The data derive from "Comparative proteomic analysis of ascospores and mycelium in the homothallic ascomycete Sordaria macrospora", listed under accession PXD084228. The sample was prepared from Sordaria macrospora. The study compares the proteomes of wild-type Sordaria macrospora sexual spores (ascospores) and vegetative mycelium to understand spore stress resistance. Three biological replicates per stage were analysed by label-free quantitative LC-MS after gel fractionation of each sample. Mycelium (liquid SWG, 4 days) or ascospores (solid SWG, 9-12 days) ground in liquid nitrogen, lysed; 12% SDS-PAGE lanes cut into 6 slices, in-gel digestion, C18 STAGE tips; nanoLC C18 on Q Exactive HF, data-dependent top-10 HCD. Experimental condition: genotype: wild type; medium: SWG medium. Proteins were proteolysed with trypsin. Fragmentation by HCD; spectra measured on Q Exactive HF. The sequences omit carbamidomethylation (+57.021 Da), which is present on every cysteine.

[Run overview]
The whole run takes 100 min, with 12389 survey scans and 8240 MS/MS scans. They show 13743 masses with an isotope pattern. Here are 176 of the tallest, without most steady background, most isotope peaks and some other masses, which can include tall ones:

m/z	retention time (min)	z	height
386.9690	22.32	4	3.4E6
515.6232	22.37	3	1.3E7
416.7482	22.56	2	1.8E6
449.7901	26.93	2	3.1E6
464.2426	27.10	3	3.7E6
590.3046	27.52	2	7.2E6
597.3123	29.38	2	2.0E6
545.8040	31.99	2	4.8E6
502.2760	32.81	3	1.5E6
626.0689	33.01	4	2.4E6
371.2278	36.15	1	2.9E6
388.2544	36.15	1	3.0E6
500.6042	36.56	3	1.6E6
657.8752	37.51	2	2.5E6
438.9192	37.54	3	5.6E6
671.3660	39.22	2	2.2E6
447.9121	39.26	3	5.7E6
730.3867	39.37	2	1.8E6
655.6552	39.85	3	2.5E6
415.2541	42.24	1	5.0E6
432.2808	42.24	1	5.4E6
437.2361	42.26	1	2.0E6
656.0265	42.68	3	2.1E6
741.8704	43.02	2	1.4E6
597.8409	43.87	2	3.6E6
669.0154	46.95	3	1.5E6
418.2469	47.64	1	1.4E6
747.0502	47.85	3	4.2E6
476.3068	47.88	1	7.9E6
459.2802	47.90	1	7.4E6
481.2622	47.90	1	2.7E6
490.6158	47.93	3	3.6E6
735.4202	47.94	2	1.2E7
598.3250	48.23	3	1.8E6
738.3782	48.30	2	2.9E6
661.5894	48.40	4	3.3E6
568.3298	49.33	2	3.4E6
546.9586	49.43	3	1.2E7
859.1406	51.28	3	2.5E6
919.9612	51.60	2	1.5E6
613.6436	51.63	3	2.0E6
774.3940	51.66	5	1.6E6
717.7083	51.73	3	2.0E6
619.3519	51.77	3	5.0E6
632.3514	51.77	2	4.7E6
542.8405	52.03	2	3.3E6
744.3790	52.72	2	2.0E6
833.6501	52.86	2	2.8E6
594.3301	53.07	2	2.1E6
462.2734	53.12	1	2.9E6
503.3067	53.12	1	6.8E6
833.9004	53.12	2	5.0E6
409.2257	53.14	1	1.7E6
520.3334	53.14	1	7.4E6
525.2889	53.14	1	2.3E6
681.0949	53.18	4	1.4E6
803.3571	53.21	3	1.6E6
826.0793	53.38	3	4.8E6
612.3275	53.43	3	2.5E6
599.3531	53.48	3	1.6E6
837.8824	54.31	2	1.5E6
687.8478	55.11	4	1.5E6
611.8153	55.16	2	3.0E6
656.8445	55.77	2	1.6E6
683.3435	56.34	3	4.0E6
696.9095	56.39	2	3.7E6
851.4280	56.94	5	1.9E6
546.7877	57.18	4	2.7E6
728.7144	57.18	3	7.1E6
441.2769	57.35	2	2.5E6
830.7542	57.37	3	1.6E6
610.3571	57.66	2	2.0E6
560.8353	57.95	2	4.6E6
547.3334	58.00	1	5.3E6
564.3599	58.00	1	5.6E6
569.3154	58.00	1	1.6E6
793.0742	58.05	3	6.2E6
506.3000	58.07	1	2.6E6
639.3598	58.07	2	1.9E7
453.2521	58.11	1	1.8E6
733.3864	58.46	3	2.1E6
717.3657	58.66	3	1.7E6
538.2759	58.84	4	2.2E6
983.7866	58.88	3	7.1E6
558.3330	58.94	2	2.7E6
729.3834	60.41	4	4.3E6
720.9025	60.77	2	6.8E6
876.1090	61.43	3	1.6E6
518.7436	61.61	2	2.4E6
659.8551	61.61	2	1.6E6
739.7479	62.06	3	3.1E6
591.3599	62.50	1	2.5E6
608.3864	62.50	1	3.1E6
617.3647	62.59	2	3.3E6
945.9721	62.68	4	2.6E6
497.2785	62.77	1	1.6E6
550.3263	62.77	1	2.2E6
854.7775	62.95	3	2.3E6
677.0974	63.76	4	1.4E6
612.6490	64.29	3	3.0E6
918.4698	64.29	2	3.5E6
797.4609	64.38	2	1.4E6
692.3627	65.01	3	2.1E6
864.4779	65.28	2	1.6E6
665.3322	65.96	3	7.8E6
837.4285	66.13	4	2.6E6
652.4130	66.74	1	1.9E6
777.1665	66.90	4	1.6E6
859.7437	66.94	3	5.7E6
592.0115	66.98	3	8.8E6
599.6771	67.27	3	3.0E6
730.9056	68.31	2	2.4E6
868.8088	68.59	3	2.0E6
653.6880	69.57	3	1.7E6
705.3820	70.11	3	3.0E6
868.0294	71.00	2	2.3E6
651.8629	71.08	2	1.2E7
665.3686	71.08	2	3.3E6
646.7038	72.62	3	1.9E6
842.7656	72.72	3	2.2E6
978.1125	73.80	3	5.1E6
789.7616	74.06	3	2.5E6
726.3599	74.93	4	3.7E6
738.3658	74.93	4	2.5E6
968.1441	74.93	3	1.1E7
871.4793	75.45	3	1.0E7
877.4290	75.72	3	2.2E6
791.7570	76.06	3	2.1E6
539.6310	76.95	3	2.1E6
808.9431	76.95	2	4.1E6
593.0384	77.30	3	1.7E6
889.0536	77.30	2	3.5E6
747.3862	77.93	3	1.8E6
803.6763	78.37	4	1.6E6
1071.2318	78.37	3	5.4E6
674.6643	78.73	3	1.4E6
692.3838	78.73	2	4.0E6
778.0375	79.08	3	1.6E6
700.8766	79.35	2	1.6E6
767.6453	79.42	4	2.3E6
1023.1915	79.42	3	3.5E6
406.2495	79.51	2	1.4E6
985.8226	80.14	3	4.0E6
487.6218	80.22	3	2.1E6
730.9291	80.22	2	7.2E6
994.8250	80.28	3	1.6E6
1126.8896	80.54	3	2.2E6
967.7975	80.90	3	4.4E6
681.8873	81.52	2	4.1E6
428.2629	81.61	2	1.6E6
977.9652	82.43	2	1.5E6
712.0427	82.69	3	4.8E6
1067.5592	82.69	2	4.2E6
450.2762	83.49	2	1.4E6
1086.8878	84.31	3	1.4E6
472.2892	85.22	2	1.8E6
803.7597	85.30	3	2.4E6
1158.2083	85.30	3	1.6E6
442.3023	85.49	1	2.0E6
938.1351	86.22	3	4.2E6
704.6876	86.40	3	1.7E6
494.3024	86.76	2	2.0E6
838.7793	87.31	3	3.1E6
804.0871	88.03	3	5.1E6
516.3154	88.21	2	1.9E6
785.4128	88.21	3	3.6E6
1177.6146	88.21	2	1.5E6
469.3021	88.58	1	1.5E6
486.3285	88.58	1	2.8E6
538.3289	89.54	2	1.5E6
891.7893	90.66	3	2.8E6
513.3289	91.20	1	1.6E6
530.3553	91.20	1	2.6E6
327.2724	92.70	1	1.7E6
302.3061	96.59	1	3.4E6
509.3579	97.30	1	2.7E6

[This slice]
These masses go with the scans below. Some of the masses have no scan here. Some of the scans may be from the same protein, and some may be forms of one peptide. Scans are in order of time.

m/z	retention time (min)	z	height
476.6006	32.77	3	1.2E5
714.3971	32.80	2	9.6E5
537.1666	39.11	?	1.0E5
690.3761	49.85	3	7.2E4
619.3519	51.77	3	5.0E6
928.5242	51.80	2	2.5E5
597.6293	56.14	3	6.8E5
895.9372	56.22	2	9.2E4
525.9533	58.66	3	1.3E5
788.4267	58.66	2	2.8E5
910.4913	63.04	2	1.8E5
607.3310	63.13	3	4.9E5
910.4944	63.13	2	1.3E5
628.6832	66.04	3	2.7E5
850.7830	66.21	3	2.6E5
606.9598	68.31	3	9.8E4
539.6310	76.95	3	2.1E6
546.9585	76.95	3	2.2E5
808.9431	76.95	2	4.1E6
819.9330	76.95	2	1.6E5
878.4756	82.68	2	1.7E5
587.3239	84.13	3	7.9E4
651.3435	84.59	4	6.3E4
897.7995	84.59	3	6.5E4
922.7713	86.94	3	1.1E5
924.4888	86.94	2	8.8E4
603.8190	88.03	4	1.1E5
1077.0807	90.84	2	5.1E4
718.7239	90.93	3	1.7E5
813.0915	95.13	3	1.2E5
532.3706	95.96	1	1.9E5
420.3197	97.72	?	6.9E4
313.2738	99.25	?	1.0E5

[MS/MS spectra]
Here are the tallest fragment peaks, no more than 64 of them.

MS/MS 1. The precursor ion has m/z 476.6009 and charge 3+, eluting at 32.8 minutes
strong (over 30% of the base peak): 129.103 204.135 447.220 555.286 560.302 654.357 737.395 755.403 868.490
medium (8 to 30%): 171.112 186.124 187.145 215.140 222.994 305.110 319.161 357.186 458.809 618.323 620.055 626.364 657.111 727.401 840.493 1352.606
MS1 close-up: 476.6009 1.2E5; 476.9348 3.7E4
Candidate peptides:
1) [+42.0106]-ASRPTVTIIGADGK (prob. 0.99)
What each peak is:
- 447.220: y(5)
- 204.135: y(2)
- 560.302: y(6)
- 755.403: b(7)
- 737.395: b(7)-18
- 129.103: y(1)-18
- 868.490: b(8)
- 654.357: b(6)
- 555.286: b(5)
- 357.186: b(3)
- 187.145: TI-28 internal
- 319.161: y(3)
- 840.493: a(8)
- 626.364: a(6)
- 215.140: TI internal
- 186.124: y(2)-18
- 171.112: IG internal

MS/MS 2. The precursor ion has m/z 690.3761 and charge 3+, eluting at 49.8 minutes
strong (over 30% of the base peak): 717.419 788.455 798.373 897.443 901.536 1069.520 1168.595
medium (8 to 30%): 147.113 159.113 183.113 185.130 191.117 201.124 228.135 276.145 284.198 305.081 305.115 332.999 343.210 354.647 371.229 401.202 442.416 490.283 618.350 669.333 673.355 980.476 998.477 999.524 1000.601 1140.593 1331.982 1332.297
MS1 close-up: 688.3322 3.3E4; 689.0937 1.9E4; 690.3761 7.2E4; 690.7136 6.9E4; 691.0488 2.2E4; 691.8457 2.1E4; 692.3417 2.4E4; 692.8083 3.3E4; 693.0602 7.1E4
Candidate peptides:
1) LATFGGAGGQ[+0.9840]HAVAIAESLGIK (prob. 0.65)
2) LATFGGAGGQHAVAIAESLGIK with an M+1 precursor (prob. 0.10)
What each peak is, assuming the first:
- 901.536: y(9)
- 717.419: y(7)
- 1069.520: b(12)
- 1168.595: b(13)
- 980.476: b(11)-18
- 1000.601: y(10)
- 998.477: b(11)
- 1140.593: a(13)
- 159.113: y(3)(2+)
- 183.113: SL-18 internal
- 201.124: SL internal
- 371.229: SLGI internal
- 147.113: y(1)
- 284.198: VAI internal
- 185.130: b(2)

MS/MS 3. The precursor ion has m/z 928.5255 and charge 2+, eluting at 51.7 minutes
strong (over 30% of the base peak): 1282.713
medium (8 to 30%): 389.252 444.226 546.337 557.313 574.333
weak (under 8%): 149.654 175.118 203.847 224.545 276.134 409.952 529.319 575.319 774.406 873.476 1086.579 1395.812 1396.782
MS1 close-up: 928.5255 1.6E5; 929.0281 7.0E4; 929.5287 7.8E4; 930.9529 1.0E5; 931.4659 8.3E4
Candidate peptides:
1) KGFQLPVNVVAQADLTR (prob. 0.99)
What each peak is:
- 1282.713: y(12)
- 574.333: b(5)
- 546.337: a(5)
- 557.313: b(5)-17
- 444.226: b(4)-17
- 389.252: y(3)
- 1086.579: y(10)
- 873.476: y(8)
- 774.406: y(7)
- 1395.812: y(13)
- 175.118: y(1)
- 575.319: y(5)
- 276.134: FQ internal

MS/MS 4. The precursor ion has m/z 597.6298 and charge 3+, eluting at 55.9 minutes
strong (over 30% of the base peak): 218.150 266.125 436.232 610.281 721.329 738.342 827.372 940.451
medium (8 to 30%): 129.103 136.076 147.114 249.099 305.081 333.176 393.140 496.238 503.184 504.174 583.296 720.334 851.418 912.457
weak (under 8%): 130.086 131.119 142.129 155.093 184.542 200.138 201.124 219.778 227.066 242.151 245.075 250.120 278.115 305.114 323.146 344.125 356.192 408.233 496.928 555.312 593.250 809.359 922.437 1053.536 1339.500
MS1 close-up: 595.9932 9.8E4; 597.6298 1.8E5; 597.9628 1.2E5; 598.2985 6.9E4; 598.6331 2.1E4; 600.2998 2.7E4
Candidate peptides:
1) HQGLFEDLLQNYDAK (prob. 0.99)
What each peak is:
- 827.372: b(7)
- 218.150: y(2)
- 738.342: y(6)
- 940.451: b(8)
- 436.232: b(4)
- 266.125: b(2)
- 610.281: y(5)
- 129.103: y(1)-18
- 583.296: b(5)
- 136.076: immonium Y
- 496.238: y(4)
- 851.418: y(7)
- 147.114: y(1)
- 720.334: y(6)-18
- 333.176: y(3)
- 393.140: NYD internal
- 912.457: a(8)
- 249.099: b(2)-17
- 593.250: y(5)-17
- 809.359: b(7)-18
- 323.146: b(3)
- 130.086: y(1)-17
- 250.120: NY-28 internal
- 278.115: NY internal
- 200.138: y(2)-18
- 227.066: ED-18 internal
- 356.192: LQN internal
- 242.151: LQ internal
- 408.233: a(4)
- 922.437: b(8)-18
- 201.124: y(2)-17
- 245.075: ED internal
- 1053.536: b(9)

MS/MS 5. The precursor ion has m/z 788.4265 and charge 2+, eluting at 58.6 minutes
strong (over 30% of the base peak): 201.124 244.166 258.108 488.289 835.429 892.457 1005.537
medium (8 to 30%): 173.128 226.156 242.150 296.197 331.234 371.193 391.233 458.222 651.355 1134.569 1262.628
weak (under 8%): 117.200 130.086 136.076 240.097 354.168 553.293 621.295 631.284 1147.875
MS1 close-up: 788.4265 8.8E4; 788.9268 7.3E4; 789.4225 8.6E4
Candidate peptides:
1) LSIQELGPSYPFPK (prob. 0.99)
What each peak is:
- 244.166: y(2)
- 892.457: y(8)
- 488.289: y(4)
- 835.429: y(7)
- 1005.537: y(9)
- 258.108: QE internal
- 201.124: b(2)
- 173.128: a(2)
- 1134.569: y(10)
- 296.197: b(3)-18
- 242.150: IQ internal
- 371.193: IQE internal
- 226.156: y(2)-18
- 458.222: SIQE internal
- 1262.628: y(11)
- 651.355: y(5)
- 391.233: y(3)
- 553.293: b(5)-18
- 240.097: QE-18 internal
- 136.076: immonium Y
- 130.086: y(1)-17

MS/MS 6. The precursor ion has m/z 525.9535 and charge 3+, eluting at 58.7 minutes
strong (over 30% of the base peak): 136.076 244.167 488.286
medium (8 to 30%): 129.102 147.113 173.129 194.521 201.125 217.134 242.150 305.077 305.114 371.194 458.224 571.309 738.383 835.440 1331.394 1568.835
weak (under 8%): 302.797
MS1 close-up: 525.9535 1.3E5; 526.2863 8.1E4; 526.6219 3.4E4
Same neutral mass as scan 5, in a different charge state and at about the same time. The peaks in common include scan 5's b(2), y(2), y(4) and y(7).
Candidate peptides:
1) LSIQELGPSYPFPK (prob. 0.99)
What each peak is:
- 244.167: y(2)
- 488.286: y(4)
- 136.076: immonium Y
- 571.309: b(5)
- 835.440: y(7)
- 173.129: a(2)
- 738.383: y(6)
- 201.125: b(2)
- 242.150: IQ internal
- 371.194: IQE internal
- 129.102: y(1)-18
- 147.113: y(1)
- 458.224: SIQE internal

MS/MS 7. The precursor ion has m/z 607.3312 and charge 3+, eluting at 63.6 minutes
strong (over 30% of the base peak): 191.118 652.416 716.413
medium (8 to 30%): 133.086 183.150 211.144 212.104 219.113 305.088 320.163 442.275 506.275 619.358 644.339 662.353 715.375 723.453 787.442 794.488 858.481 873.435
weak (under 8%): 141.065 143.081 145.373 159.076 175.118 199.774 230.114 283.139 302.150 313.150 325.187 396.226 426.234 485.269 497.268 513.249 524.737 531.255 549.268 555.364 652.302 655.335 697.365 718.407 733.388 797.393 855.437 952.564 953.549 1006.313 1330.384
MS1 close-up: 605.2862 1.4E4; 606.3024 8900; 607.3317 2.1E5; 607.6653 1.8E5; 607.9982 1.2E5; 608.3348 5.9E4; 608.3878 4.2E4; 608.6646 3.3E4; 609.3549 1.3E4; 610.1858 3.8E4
Candidate peptides:
1) FATASALAASAAAPLLM[+15.9949]AR (prob. 0.99)
What each peak is:
- 652.416: y(6)-64
- 716.413: y(6)
- 191.118: a(2)
- 794.488: y(8)-64
- 219.113: b(2)
- 723.453: y(7)-64
- 212.104: ASA-18 internal
- 183.150: PL-28 internal
- 787.442: y(7)
- 506.275: y(4)
- 662.353: b(7)
- 442.275: y(4)-64
- 644.339: b(7)-18
- 858.481: y(8)
- 211.144: PL internal
- 715.375: b(8)-18
- 619.358: y(5)
- 873.435: b(10)-18
- 320.163: b(3)
- 159.076: AS internal
- 230.114: ASA internal
- 555.364: y(5)-64
- 549.268: b(6)
- 302.150: b(3)-18
- 175.118: y(1)
- 531.255: b(6)-18
- 733.388: b(8)
- 141.065: AS-18 internal
- 143.081: AA internal

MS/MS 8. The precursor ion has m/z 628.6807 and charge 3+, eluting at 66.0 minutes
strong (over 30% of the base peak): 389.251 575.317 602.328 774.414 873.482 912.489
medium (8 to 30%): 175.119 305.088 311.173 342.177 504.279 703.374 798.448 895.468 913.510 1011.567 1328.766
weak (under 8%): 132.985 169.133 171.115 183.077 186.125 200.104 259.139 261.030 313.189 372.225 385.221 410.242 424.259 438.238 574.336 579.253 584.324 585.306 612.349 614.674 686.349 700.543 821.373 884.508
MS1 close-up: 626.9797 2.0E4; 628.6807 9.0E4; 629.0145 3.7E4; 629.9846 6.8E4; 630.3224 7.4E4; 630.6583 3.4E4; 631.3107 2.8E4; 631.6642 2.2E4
Relative to scan 3, the neutral mass is about 27.98 Da heavier. Shared peaks include that scan's y(1), y(3), y(5), y(7) and y(8). Moved by the same mass: scan 3's b(5) to 602.328.
Candidate peptides:
1) [+27.9949]-KGFQLPVNVVAQADLTR (prob. 0.60)
What each peak is:
- 774.414: y(7)
- 873.482: y(8)
- 912.489: b(8)
- 575.317: y(5)
- 602.328: b(5)
- 389.251: y(3)
- 703.374: y(6)
- 175.119: y(1)
- 311.173: PVN internal
- 798.448: b(7)
- 895.468: b(8)-17
- 504.279: y(4)
- 1011.567: b(9)
- 584.324: b(5)-18
- 200.104: AQ internal
- 574.336: a(5)
- 424.259: LPVN internal
- 410.242: PVNV internal
- 686.349: y(6)-17
- 186.125: a(2)
- 259.139: y(2)-17
- 585.306: b(5)-17
- 313.189: VNV internal
- 372.225: y(3)-17
- 171.115: VA internal

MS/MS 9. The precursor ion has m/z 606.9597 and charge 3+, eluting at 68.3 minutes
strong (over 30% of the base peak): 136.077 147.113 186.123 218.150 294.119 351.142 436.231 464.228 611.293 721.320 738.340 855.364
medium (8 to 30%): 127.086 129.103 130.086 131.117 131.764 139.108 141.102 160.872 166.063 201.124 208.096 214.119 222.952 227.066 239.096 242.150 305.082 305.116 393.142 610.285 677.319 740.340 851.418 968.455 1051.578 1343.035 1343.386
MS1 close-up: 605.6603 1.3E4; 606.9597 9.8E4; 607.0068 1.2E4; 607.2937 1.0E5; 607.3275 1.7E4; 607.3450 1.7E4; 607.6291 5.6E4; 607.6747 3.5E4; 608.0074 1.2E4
Compared with scan 4, this peptide measures about 27.99 Da heavier. The peaks in common include scan 4's y(1), y(2), y(5), y(6) and y(7). Shifted by that mass: that scan's b(2) to 294.119, b(3) to 351.142, b(4) to 464.228, b(5) to 611.293, b(7) to 855.364.
Candidate peptides:
1) [+27.9949]-HQGLFEDLLQNYDAK (prob. 0.90)
What each peak is:
- 855.364: b(7)
- 464.228: b(4)
- 351.142: b(3)
- 218.150: y(2)
- 147.113: y(1)
- 436.231: a(4)
- 611.293: b(5)
- 738.340: y(6)
- 721.320: y(6)-17
- 294.119: b(2)
- 136.077: immonium Y
- 129.103: y(1)-18
- 610.285: y(5)
- 851.418: y(7)
- 740.340: b(6)
- 242.150: LQ internal
- 130.086: y(1)-17
- 166.063: b(1)
- 393.142: NYD internal
- 968.455: b(8)
- 201.124: y(2)-17

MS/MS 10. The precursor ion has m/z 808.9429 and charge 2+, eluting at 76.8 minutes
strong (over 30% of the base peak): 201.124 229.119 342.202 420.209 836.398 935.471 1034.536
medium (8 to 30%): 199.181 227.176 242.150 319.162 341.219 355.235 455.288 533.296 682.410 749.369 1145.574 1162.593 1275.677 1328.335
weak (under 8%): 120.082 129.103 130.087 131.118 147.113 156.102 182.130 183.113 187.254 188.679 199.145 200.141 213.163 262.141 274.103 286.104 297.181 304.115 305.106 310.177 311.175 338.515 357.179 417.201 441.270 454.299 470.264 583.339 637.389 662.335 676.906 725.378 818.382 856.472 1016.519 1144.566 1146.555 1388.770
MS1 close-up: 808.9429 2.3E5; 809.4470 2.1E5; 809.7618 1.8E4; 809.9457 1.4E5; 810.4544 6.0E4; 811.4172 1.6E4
Candidate peptides:
1) DIILQVVSSEITGDK (prob. 0.99)
What each peak is:
- 229.119: b(2)
- 201.124: a(2)
- 342.202: b(3)
- 935.471: y(9)
- 1034.536: y(10)
- 836.398: y(8)
- 420.209: y(4)
- 242.150: LQ internal
- 1162.593: y(11)
- 1275.677: y(12)
- 1145.574: y(11)-17
- 749.369: y(7)
- 455.288: b(4)
- 319.162: y(3)
- 533.296: y(5)
- 199.181: II-28 internal
- 227.176: II internal
- 355.235: ILQ internal
- 341.219: LQV internal
- 682.410: b(6)
- 662.335: y(6)
- 583.339: b(5)
- 147.113: y(1)
- 1016.519: y(10)-18
- 262.141: y(2)
- 129.103: y(1)-18
- 454.299: ILQV internal
- 274.103: TGD internal
- 286.104: SSE-18 internal
- 304.115: SSE internal
- 1388.770: y(13)
- 818.382: y(8)-18
- 417.201: SSEI internal
- 199.145: VV internal
- 130.087: y(1)-17

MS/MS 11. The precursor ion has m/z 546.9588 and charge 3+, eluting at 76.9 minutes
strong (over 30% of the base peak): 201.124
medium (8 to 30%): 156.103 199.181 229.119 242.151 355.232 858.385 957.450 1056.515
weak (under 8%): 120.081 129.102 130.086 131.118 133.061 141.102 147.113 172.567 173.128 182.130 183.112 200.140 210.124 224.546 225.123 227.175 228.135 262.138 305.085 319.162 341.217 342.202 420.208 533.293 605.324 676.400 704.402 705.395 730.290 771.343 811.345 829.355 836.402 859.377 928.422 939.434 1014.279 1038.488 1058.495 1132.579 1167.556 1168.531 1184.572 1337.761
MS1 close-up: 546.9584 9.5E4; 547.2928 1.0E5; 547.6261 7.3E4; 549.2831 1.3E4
Compared with scan 10, this peptide measures about 21.98 Da heavier. Shared peaks include scan 10's b(2), b(3), y(1), y(2), y(3), y(4) and y(5). Shifted by that mass: that scan's y(7) to 771.343, y(8) to 858.385, y(9) to 957.450, y(10) to 1056.515, y(11) to 1184.572.
Candidate peptides:
1) DIILQVVSSEITGDK + a sodium ion in place of a proton (+21.982 Da) (site open) (prob. 0.90)
What each peak is:
- 201.124: a(2)
- 242.151: LQ internal
- 229.119: b(2)
- 957.450: y(9)
- 199.181: II-28 internal
- 1056.515: y(10)
- 858.385: y(8)
- 355.232: ILQ internal
- 420.208: y(4)
- 1184.572: y(11)
- 227.175: II internal
- 147.113: y(1)
- 319.162: y(3)
- 200.140: QV-28 internal
- 129.102: y(1)-18
- 130.086: y(1)-17
- 342.202: b(3)
- 533.293: y(5)
- 341.217: LQV internal
- 1167.556: y(11)-17
- 771.343: y(7)
- 262.138: y(2)
- 228.135: QV internal
- 939.434: y(9)-18

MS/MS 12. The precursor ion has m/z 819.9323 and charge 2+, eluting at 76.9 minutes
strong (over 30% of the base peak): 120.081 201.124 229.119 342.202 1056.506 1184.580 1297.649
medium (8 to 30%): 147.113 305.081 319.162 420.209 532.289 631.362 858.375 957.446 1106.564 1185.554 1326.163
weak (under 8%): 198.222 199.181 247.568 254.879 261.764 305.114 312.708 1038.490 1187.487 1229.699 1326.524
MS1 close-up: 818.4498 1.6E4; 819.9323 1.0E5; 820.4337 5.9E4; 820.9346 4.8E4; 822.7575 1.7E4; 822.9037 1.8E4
The same neutral mass as scan 11, at another charge and at about the same time. The peaks in common include that scan's b(3), y(1), y(3), y(4), y(8), y(9), y(10) and y(11).
Candidate peptides:
1) DIILQVVSSEITGDK plus a sodium ion in place of a proton (+21.982 Da), site not determined (prob. 0.90)
What each peak is:
- 229.119: b(2)
- 342.202: b(3)
- 201.124: a(2)
- 1056.506: y(10)
- 1184.580: y(11)
- 1297.649: y(12)
- 957.446: y(9)
- 147.113: y(1)
- 319.162: y(3)
- 420.209: y(4)
- 1106.564: b(10)
- 858.375: y(8)
- 1038.490: y(10)-18

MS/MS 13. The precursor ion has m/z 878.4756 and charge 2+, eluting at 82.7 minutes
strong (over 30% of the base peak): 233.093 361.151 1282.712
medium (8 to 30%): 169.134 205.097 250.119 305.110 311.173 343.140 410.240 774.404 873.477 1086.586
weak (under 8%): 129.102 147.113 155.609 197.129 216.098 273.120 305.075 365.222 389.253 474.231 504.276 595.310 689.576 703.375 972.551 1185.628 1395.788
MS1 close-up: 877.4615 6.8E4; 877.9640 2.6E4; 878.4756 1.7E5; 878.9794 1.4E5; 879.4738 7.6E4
Relative to scan 3, the neutral mass is about 100.10 Da lighter. Shared peaks include that scan's y(3), y(7), y(8), y(10), y(12) and y(13). Moved by the same mass: scan 3's b(5) to 474.231 (b(4) here).
Candidate peptides:
1) [+27.9949]-GFQLPVNVVAQADLTR (prob. 0.80)
What each peak is:
- 1282.712: y(12)
- 233.093: b(2)
- 361.151: b(3)
- 873.477: y(8)
- 205.097: a(2)
- 774.404: y(7)
- 1086.586: y(10)
- 311.173: PVN internal
- 343.140: b(3)-18
- 169.134: PV-28 internal
- 410.240: PVNV internal
- 389.253: y(3)
- 1395.788: y(13)
- 703.375: y(6)
- 197.129: PV internal
- 504.276: y(4)
- 474.231: b(4)
- 972.551: y(9)

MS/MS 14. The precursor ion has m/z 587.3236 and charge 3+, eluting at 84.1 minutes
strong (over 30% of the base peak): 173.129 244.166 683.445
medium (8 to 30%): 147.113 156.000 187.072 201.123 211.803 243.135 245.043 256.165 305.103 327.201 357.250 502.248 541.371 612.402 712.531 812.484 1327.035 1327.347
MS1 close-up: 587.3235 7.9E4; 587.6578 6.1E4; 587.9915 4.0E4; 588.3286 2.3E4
Candidate peptides:
1) SLSDVFGELEAAAILPK (prob. 0.99)
What each peak is:
- 173.129: a(2)
- 244.166: y(2)
- 683.445: y(7)
- 357.250: y(3)
- 201.123: b(2)
- 147.113: y(1)
- 541.371: y(5)
- 256.165: AAI internal
- 612.402: y(6)
- 187.072: GE internal
- 502.248: b(5)
- 327.201: AAAI internal
- 812.484: y(8)
- 243.135: EL internal

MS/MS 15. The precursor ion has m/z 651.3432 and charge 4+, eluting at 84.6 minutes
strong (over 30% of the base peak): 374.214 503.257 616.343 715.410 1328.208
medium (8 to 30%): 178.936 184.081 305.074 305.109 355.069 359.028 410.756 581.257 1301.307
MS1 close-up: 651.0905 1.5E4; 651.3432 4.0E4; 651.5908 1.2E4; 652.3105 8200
Candidate peptides:
1) QTLDSAIGDVHELVNFFVIEAQR with an M+1 precursor (prob. 0.55)
What each peak is:
- 616.343: y(5)
- 715.410: y(6)
- 503.257: y(4)
- 374.214: y(3)

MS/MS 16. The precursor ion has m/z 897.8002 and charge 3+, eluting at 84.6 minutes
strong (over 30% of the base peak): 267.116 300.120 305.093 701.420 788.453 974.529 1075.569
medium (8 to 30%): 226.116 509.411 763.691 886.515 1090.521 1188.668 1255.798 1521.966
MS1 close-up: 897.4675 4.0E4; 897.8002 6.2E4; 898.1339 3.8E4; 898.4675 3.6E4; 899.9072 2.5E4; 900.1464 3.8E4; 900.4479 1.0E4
Candidate peptides:
1) M[+15.9949]FPQIGIESAPSDLLTWSLAQEIK with an M+1 precursor (prob. 0.90)
What each peak is:
- 1075.569: y(9)
- 300.120: PSD internal
- 974.529: y(8)
- 267.116: a(2)
- 788.453: y(7)
- 701.420: y(6)
- 1090.521: b(10)
- 226.116: PQ internal
- 1188.668: y(10)

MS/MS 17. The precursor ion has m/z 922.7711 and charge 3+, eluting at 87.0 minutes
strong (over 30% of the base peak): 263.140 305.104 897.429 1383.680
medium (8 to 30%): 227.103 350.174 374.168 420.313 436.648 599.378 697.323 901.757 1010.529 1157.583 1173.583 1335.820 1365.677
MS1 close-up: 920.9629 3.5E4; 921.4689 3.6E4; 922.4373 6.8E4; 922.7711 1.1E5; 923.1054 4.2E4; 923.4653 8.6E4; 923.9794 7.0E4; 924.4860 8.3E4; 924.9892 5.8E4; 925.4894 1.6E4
Candidate peptides:
1) DASQTTFVCVCIPEFLSLYETER with an M+1 precursor (prob. 0.60)
What each peak is:
- 1383.680: y(11)
- 897.429: y(7)
- 1157.583: y(9)
- 227.103: PE internal
- 350.174: TTF internal
- 697.323: y(5)
- 1010.529: y(8)
- 1365.677: y(11)-18

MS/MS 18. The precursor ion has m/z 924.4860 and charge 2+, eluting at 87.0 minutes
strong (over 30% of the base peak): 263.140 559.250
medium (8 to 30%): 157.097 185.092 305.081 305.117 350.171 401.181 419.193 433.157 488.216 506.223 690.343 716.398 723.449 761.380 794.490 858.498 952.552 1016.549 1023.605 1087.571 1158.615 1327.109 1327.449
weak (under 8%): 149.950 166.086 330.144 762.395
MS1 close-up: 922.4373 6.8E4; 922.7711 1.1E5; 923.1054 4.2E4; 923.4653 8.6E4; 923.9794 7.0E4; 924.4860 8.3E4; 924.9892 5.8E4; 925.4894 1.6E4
Candidate peptides:
1) [+27.9949]-FATASALAASAAAPLLM[+15.9949]AR (prob. 0.40)
What each peak is:
- 559.250: b(6)-18
- 690.343: b(7)
- 952.552: y(10)-64
- 1016.549: y(10)
- 401.181: b(4)-18
- 858.498: y(8)
- 761.380: b(8)
- 723.449: y(7)-64
- 488.216: b(5)-18
- 1158.615: y(12)
- 716.398: y(6)
- 794.490: y(8)-64
- 419.193: b(4)
- 506.223: b(5)
- 1087.571: y(11)
- 330.144: b(3)-18

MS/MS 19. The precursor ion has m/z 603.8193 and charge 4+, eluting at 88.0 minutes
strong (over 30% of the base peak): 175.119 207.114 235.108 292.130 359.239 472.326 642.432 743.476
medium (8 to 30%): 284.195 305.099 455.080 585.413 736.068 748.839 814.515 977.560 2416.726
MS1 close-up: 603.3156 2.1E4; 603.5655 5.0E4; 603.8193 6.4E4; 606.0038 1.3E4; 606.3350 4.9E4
Candidate peptides:
1) AYGIEN[+0.9840]GLTNWAAAYATGLLLAR with an M+2 precursor (prob. 0.70)
2) AYGIENGLTN[+0.9840]WAAAYATGLLLAR with an M+2 precursor (prob. 0.15)
3) AYGIENGLTNWAAAYATGLLLAR with an M+3 precursor (prob. 0.05)
What each peak is, assuming the first:
- 472.326: y(4)
- 207.114: a(2)
- 642.432: y(6)
- 359.239: y(3)
- 292.130: b(3)
- 235.108: b(2)
- 175.119: y(1)
- 743.476: y(7)
- 585.413: y(5)
- 814.515: y(8)
- 284.195: GLL internal

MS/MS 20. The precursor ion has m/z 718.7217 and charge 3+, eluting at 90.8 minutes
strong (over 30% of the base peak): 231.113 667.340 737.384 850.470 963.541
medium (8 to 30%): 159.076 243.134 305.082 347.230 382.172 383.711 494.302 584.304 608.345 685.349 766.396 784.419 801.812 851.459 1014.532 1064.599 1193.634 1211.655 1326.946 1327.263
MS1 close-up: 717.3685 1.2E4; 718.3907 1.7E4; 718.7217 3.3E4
Candidate peptides:
1) SAPSGGTLATVFTILENFSLK with an M+1 precursor (prob. 0.90)
What each peak is:
- 850.470: y(7)
- 737.384: y(6)
- 963.541: y(8)
- 608.345: y(5)
- 382.172: b(5)-18
- 1064.599: y(9)
- 1211.655: y(10)
- 347.230: y(3)
- 494.302: y(4)
- 159.076: b(2)
- 243.134: LE internal

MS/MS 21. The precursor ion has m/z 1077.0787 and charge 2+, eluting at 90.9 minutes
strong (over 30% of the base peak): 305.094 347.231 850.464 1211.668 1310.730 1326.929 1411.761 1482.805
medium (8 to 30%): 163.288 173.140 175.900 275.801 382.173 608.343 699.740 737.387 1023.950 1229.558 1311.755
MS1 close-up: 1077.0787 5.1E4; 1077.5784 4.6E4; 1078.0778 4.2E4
Candidate peptides:
1) SAPSGGTLATVFTILENFSLK (prob. 0.90)
What each peak is:
- 1211.668: y(10)
- 1411.761: y(12)
- 1482.805: y(13)
- 1310.730: y(11)
- 850.464: y(7)
- 347.231: y(3)
- 737.387: y(6)
- 382.173: b(5)-18
- 608.343: y(5)

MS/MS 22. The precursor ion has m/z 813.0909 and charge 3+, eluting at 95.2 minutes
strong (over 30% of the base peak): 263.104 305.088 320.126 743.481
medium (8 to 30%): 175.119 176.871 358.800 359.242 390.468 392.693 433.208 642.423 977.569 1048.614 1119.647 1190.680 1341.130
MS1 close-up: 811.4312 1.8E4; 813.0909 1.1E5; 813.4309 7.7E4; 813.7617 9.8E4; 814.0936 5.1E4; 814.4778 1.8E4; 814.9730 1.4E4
Candidate peptides:
1) [+27.9949]-AYGIENGLTNWAAAYATGLLLAR (prob. 0.85)
What each peak is:
- 320.126: b(3)
- 263.104: b(2)
- 743.481: y(7)
- 433.208: b(4)
- 1119.647: y(11)
- 977.569: y(9)
- 642.423: y(6)
- 1048.614: y(10)
- 1190.680: y(12)
- 359.242: y(3)
- 175.119: y(1)

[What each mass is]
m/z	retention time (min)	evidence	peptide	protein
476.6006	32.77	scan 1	[+42.0106]-ASRPTVTIIGADGK	Large ribosomal subunit protein uL4 C-terminal domain-containing protein (A0A8S9A057)
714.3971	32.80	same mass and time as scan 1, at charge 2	[+42.0106]-ASRPTVTIIGADGK	Large ribosomal subunit protein uL4 C-terminal domain-containing protein (A0A8S9A057)
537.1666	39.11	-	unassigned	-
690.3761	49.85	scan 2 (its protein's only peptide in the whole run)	LATFGGAGGQ[+0.9840]HAVAIAESLGIK (uncertain)	5-oxoprolinase (A0A8S8ZXX1), if the peptide is right (rests on one peptide)
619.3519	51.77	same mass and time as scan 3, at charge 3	KGFQLPVNVVAQADLTR	Large ribosomal subunit protein uL4 C-terminal domain-containing protein (A0A8S9A057)
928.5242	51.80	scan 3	KGFQLPVNVVAQADLTR	Large ribosomal subunit protein uL4 C-terminal domain-containing protein (A0A8S9A057)
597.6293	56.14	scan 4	HQGLFEDLLQNYDAK	adenosine kinase (A0A8S8ZX77)
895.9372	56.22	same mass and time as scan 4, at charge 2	HQGLFEDLLQNYDAK	adenosine kinase (A0A8S8ZX77)
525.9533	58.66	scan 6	LSIQELGPSYPFPK	adenosine kinase (A0A8S8ZX77)
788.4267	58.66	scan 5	LSIQELGPSYPFPK	adenosine kinase (A0A8S8ZX77)
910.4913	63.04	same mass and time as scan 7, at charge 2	FATASALAASAAAPLLM[+15.9949]AR	Large ribosomal subunit protein uL4 C-terminal domain-containing protein (A0A8S9A057)
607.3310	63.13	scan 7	FATASALAASAAAPLLM[+15.9949]AR	Large ribosomal subunit protein uL4 C-terminal domain-containing protein (A0A8S9A057)
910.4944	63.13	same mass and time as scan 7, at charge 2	FATASALAASAAAPLLM[+15.9949]AR	Large ribosomal subunit protein uL4 C-terminal domain-containing protein (A0A8S9A057)
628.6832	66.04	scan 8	[+27.9949]-KGFQLPVNVVAQADLTR (uncertain)	Large ribosomal subunit protein uL4 C-terminal domain-containing protein (A0A8S9A057), if the peptide is right
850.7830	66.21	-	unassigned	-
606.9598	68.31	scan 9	[+27.9949]-HQGLFEDLLQNYDAK	adenosine kinase (A0A8S8ZX77)
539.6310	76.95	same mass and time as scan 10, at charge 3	DIILQVVSSEITGDK	Ribosomal protein L5 homologue (Q2WEJ8)
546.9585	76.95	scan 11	DIILQVVSSEITGDK + a sodium ion in place of a proton (+21.982 Da) (site open)	Ribosomal protein L5 homologue (Q2WEJ8)
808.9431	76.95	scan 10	DIILQVVSSEITGDK	Ribosomal protein L5 homologue (Q2WEJ8)
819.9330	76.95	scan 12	DIILQVVSSEITGDK and a sodium ion in place of a proton (+21.982 Da), position not fixed by the fragments	Ribosomal protein L5 homologue (Q2WEJ8)
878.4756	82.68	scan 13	[+27.9949]-GFQLPVNVVAQADLTR (uncertain)	Large ribosomal subunit protein uL4 C-terminal domain-containing protein (A0A8S9A057), if the peptide is right
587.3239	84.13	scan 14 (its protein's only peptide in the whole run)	SLSDVFGELEAAAILPK	PRISE-like Rossmann-fold domain-containing protein (A0A8S8ZZ94) (rests on one peptide)
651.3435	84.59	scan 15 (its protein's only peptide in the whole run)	QTLDSAIGDVHELVNFFVIEAQR with an M+1 precursor (uncertain)	Reticulon-like protein (A0A8S8ZN34), if the peptide is right (rests on one peptide)
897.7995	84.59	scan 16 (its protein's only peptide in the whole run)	M[+15.9949]FPQIGIESAPSDLLTWSLAQEIK with an M+1 precursor	Saccharopine dehydrogenase NADP binding domain-containing protein (A0A8S8ZK40) (rests on one peptide)
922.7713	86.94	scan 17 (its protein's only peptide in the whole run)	DASQTTFVCVCIPEFLSLYETER with an M+1 precursor (uncertain)	ArsA/GET3 Anion-transporting ATPase-like domain-containing protein (A0A8S8ZQ68), if the peptide is right (rests on one peptide)
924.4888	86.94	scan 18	[+27.9949]-FATASALAASAAAPLLM[+15.9949]AR (only a guess)	Large ribosomal subunit protein uL4 C-terminal domain-containing protein (A0A8S9A057), if the peptide is right
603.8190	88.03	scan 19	AYGIEN[+0.9840]GLTNWAAAYATGLLLAR with an M+2 precursor (uncertain)	Ribosomal protein L5 homologue (Q2WEJ8)
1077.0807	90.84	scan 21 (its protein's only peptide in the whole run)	SAPSGGTLATVFTILENFSLK	Saccharopine dehydrogenase NADP binding domain-containing protein (A0A8S8ZK40) (rests on one peptide)
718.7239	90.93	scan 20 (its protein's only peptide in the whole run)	SAPSGGTLATVFTILENFSLK with an M+1 precursor	Saccharopine dehydrogenase NADP binding domain-containing protein (A0A8S8ZK40) (rests on one peptide)
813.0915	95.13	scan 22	[+27.9949]-AYGIENGLTNWAAAYATGLLLAR	Ribosomal protein L5 homologue (Q2WEJ8)
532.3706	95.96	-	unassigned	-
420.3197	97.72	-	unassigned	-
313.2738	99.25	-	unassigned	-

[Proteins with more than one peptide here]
- Scans 1, 3 and 7: 3 peptides of Large ribosomal subunit protein uL4 C-terminal domain-containing protein (SMACR_02606, A0A8S9A057). These scans cover residues 2-15, 121-139 and 271-287 of its 361 residues. Scans 8, 13 and 18 may belong here too.
- Scans 4, 5, 6 and 9: 2 peptides of adenosine kinase (SMACR_08849, A0A8S8ZX77). These scans cover residues 154-168 and 437-450 of its 457 residues.
- Scans 10, 11, 12, 19 and 22: 2 peptides of Ribosomal protein L5 homologue (smu4331, Q2WEJ8). These scans cover residues 3-17 and 29-51 of its 122 residues.
- Scans 16, 20 and 21: 2 peptides of Saccharopine dehydrogenase NADP binding domain-containing protein (SMACR_01991, A0A8S8ZK40). These scans cover residues 143-166 and 187-207 of its 408 residues.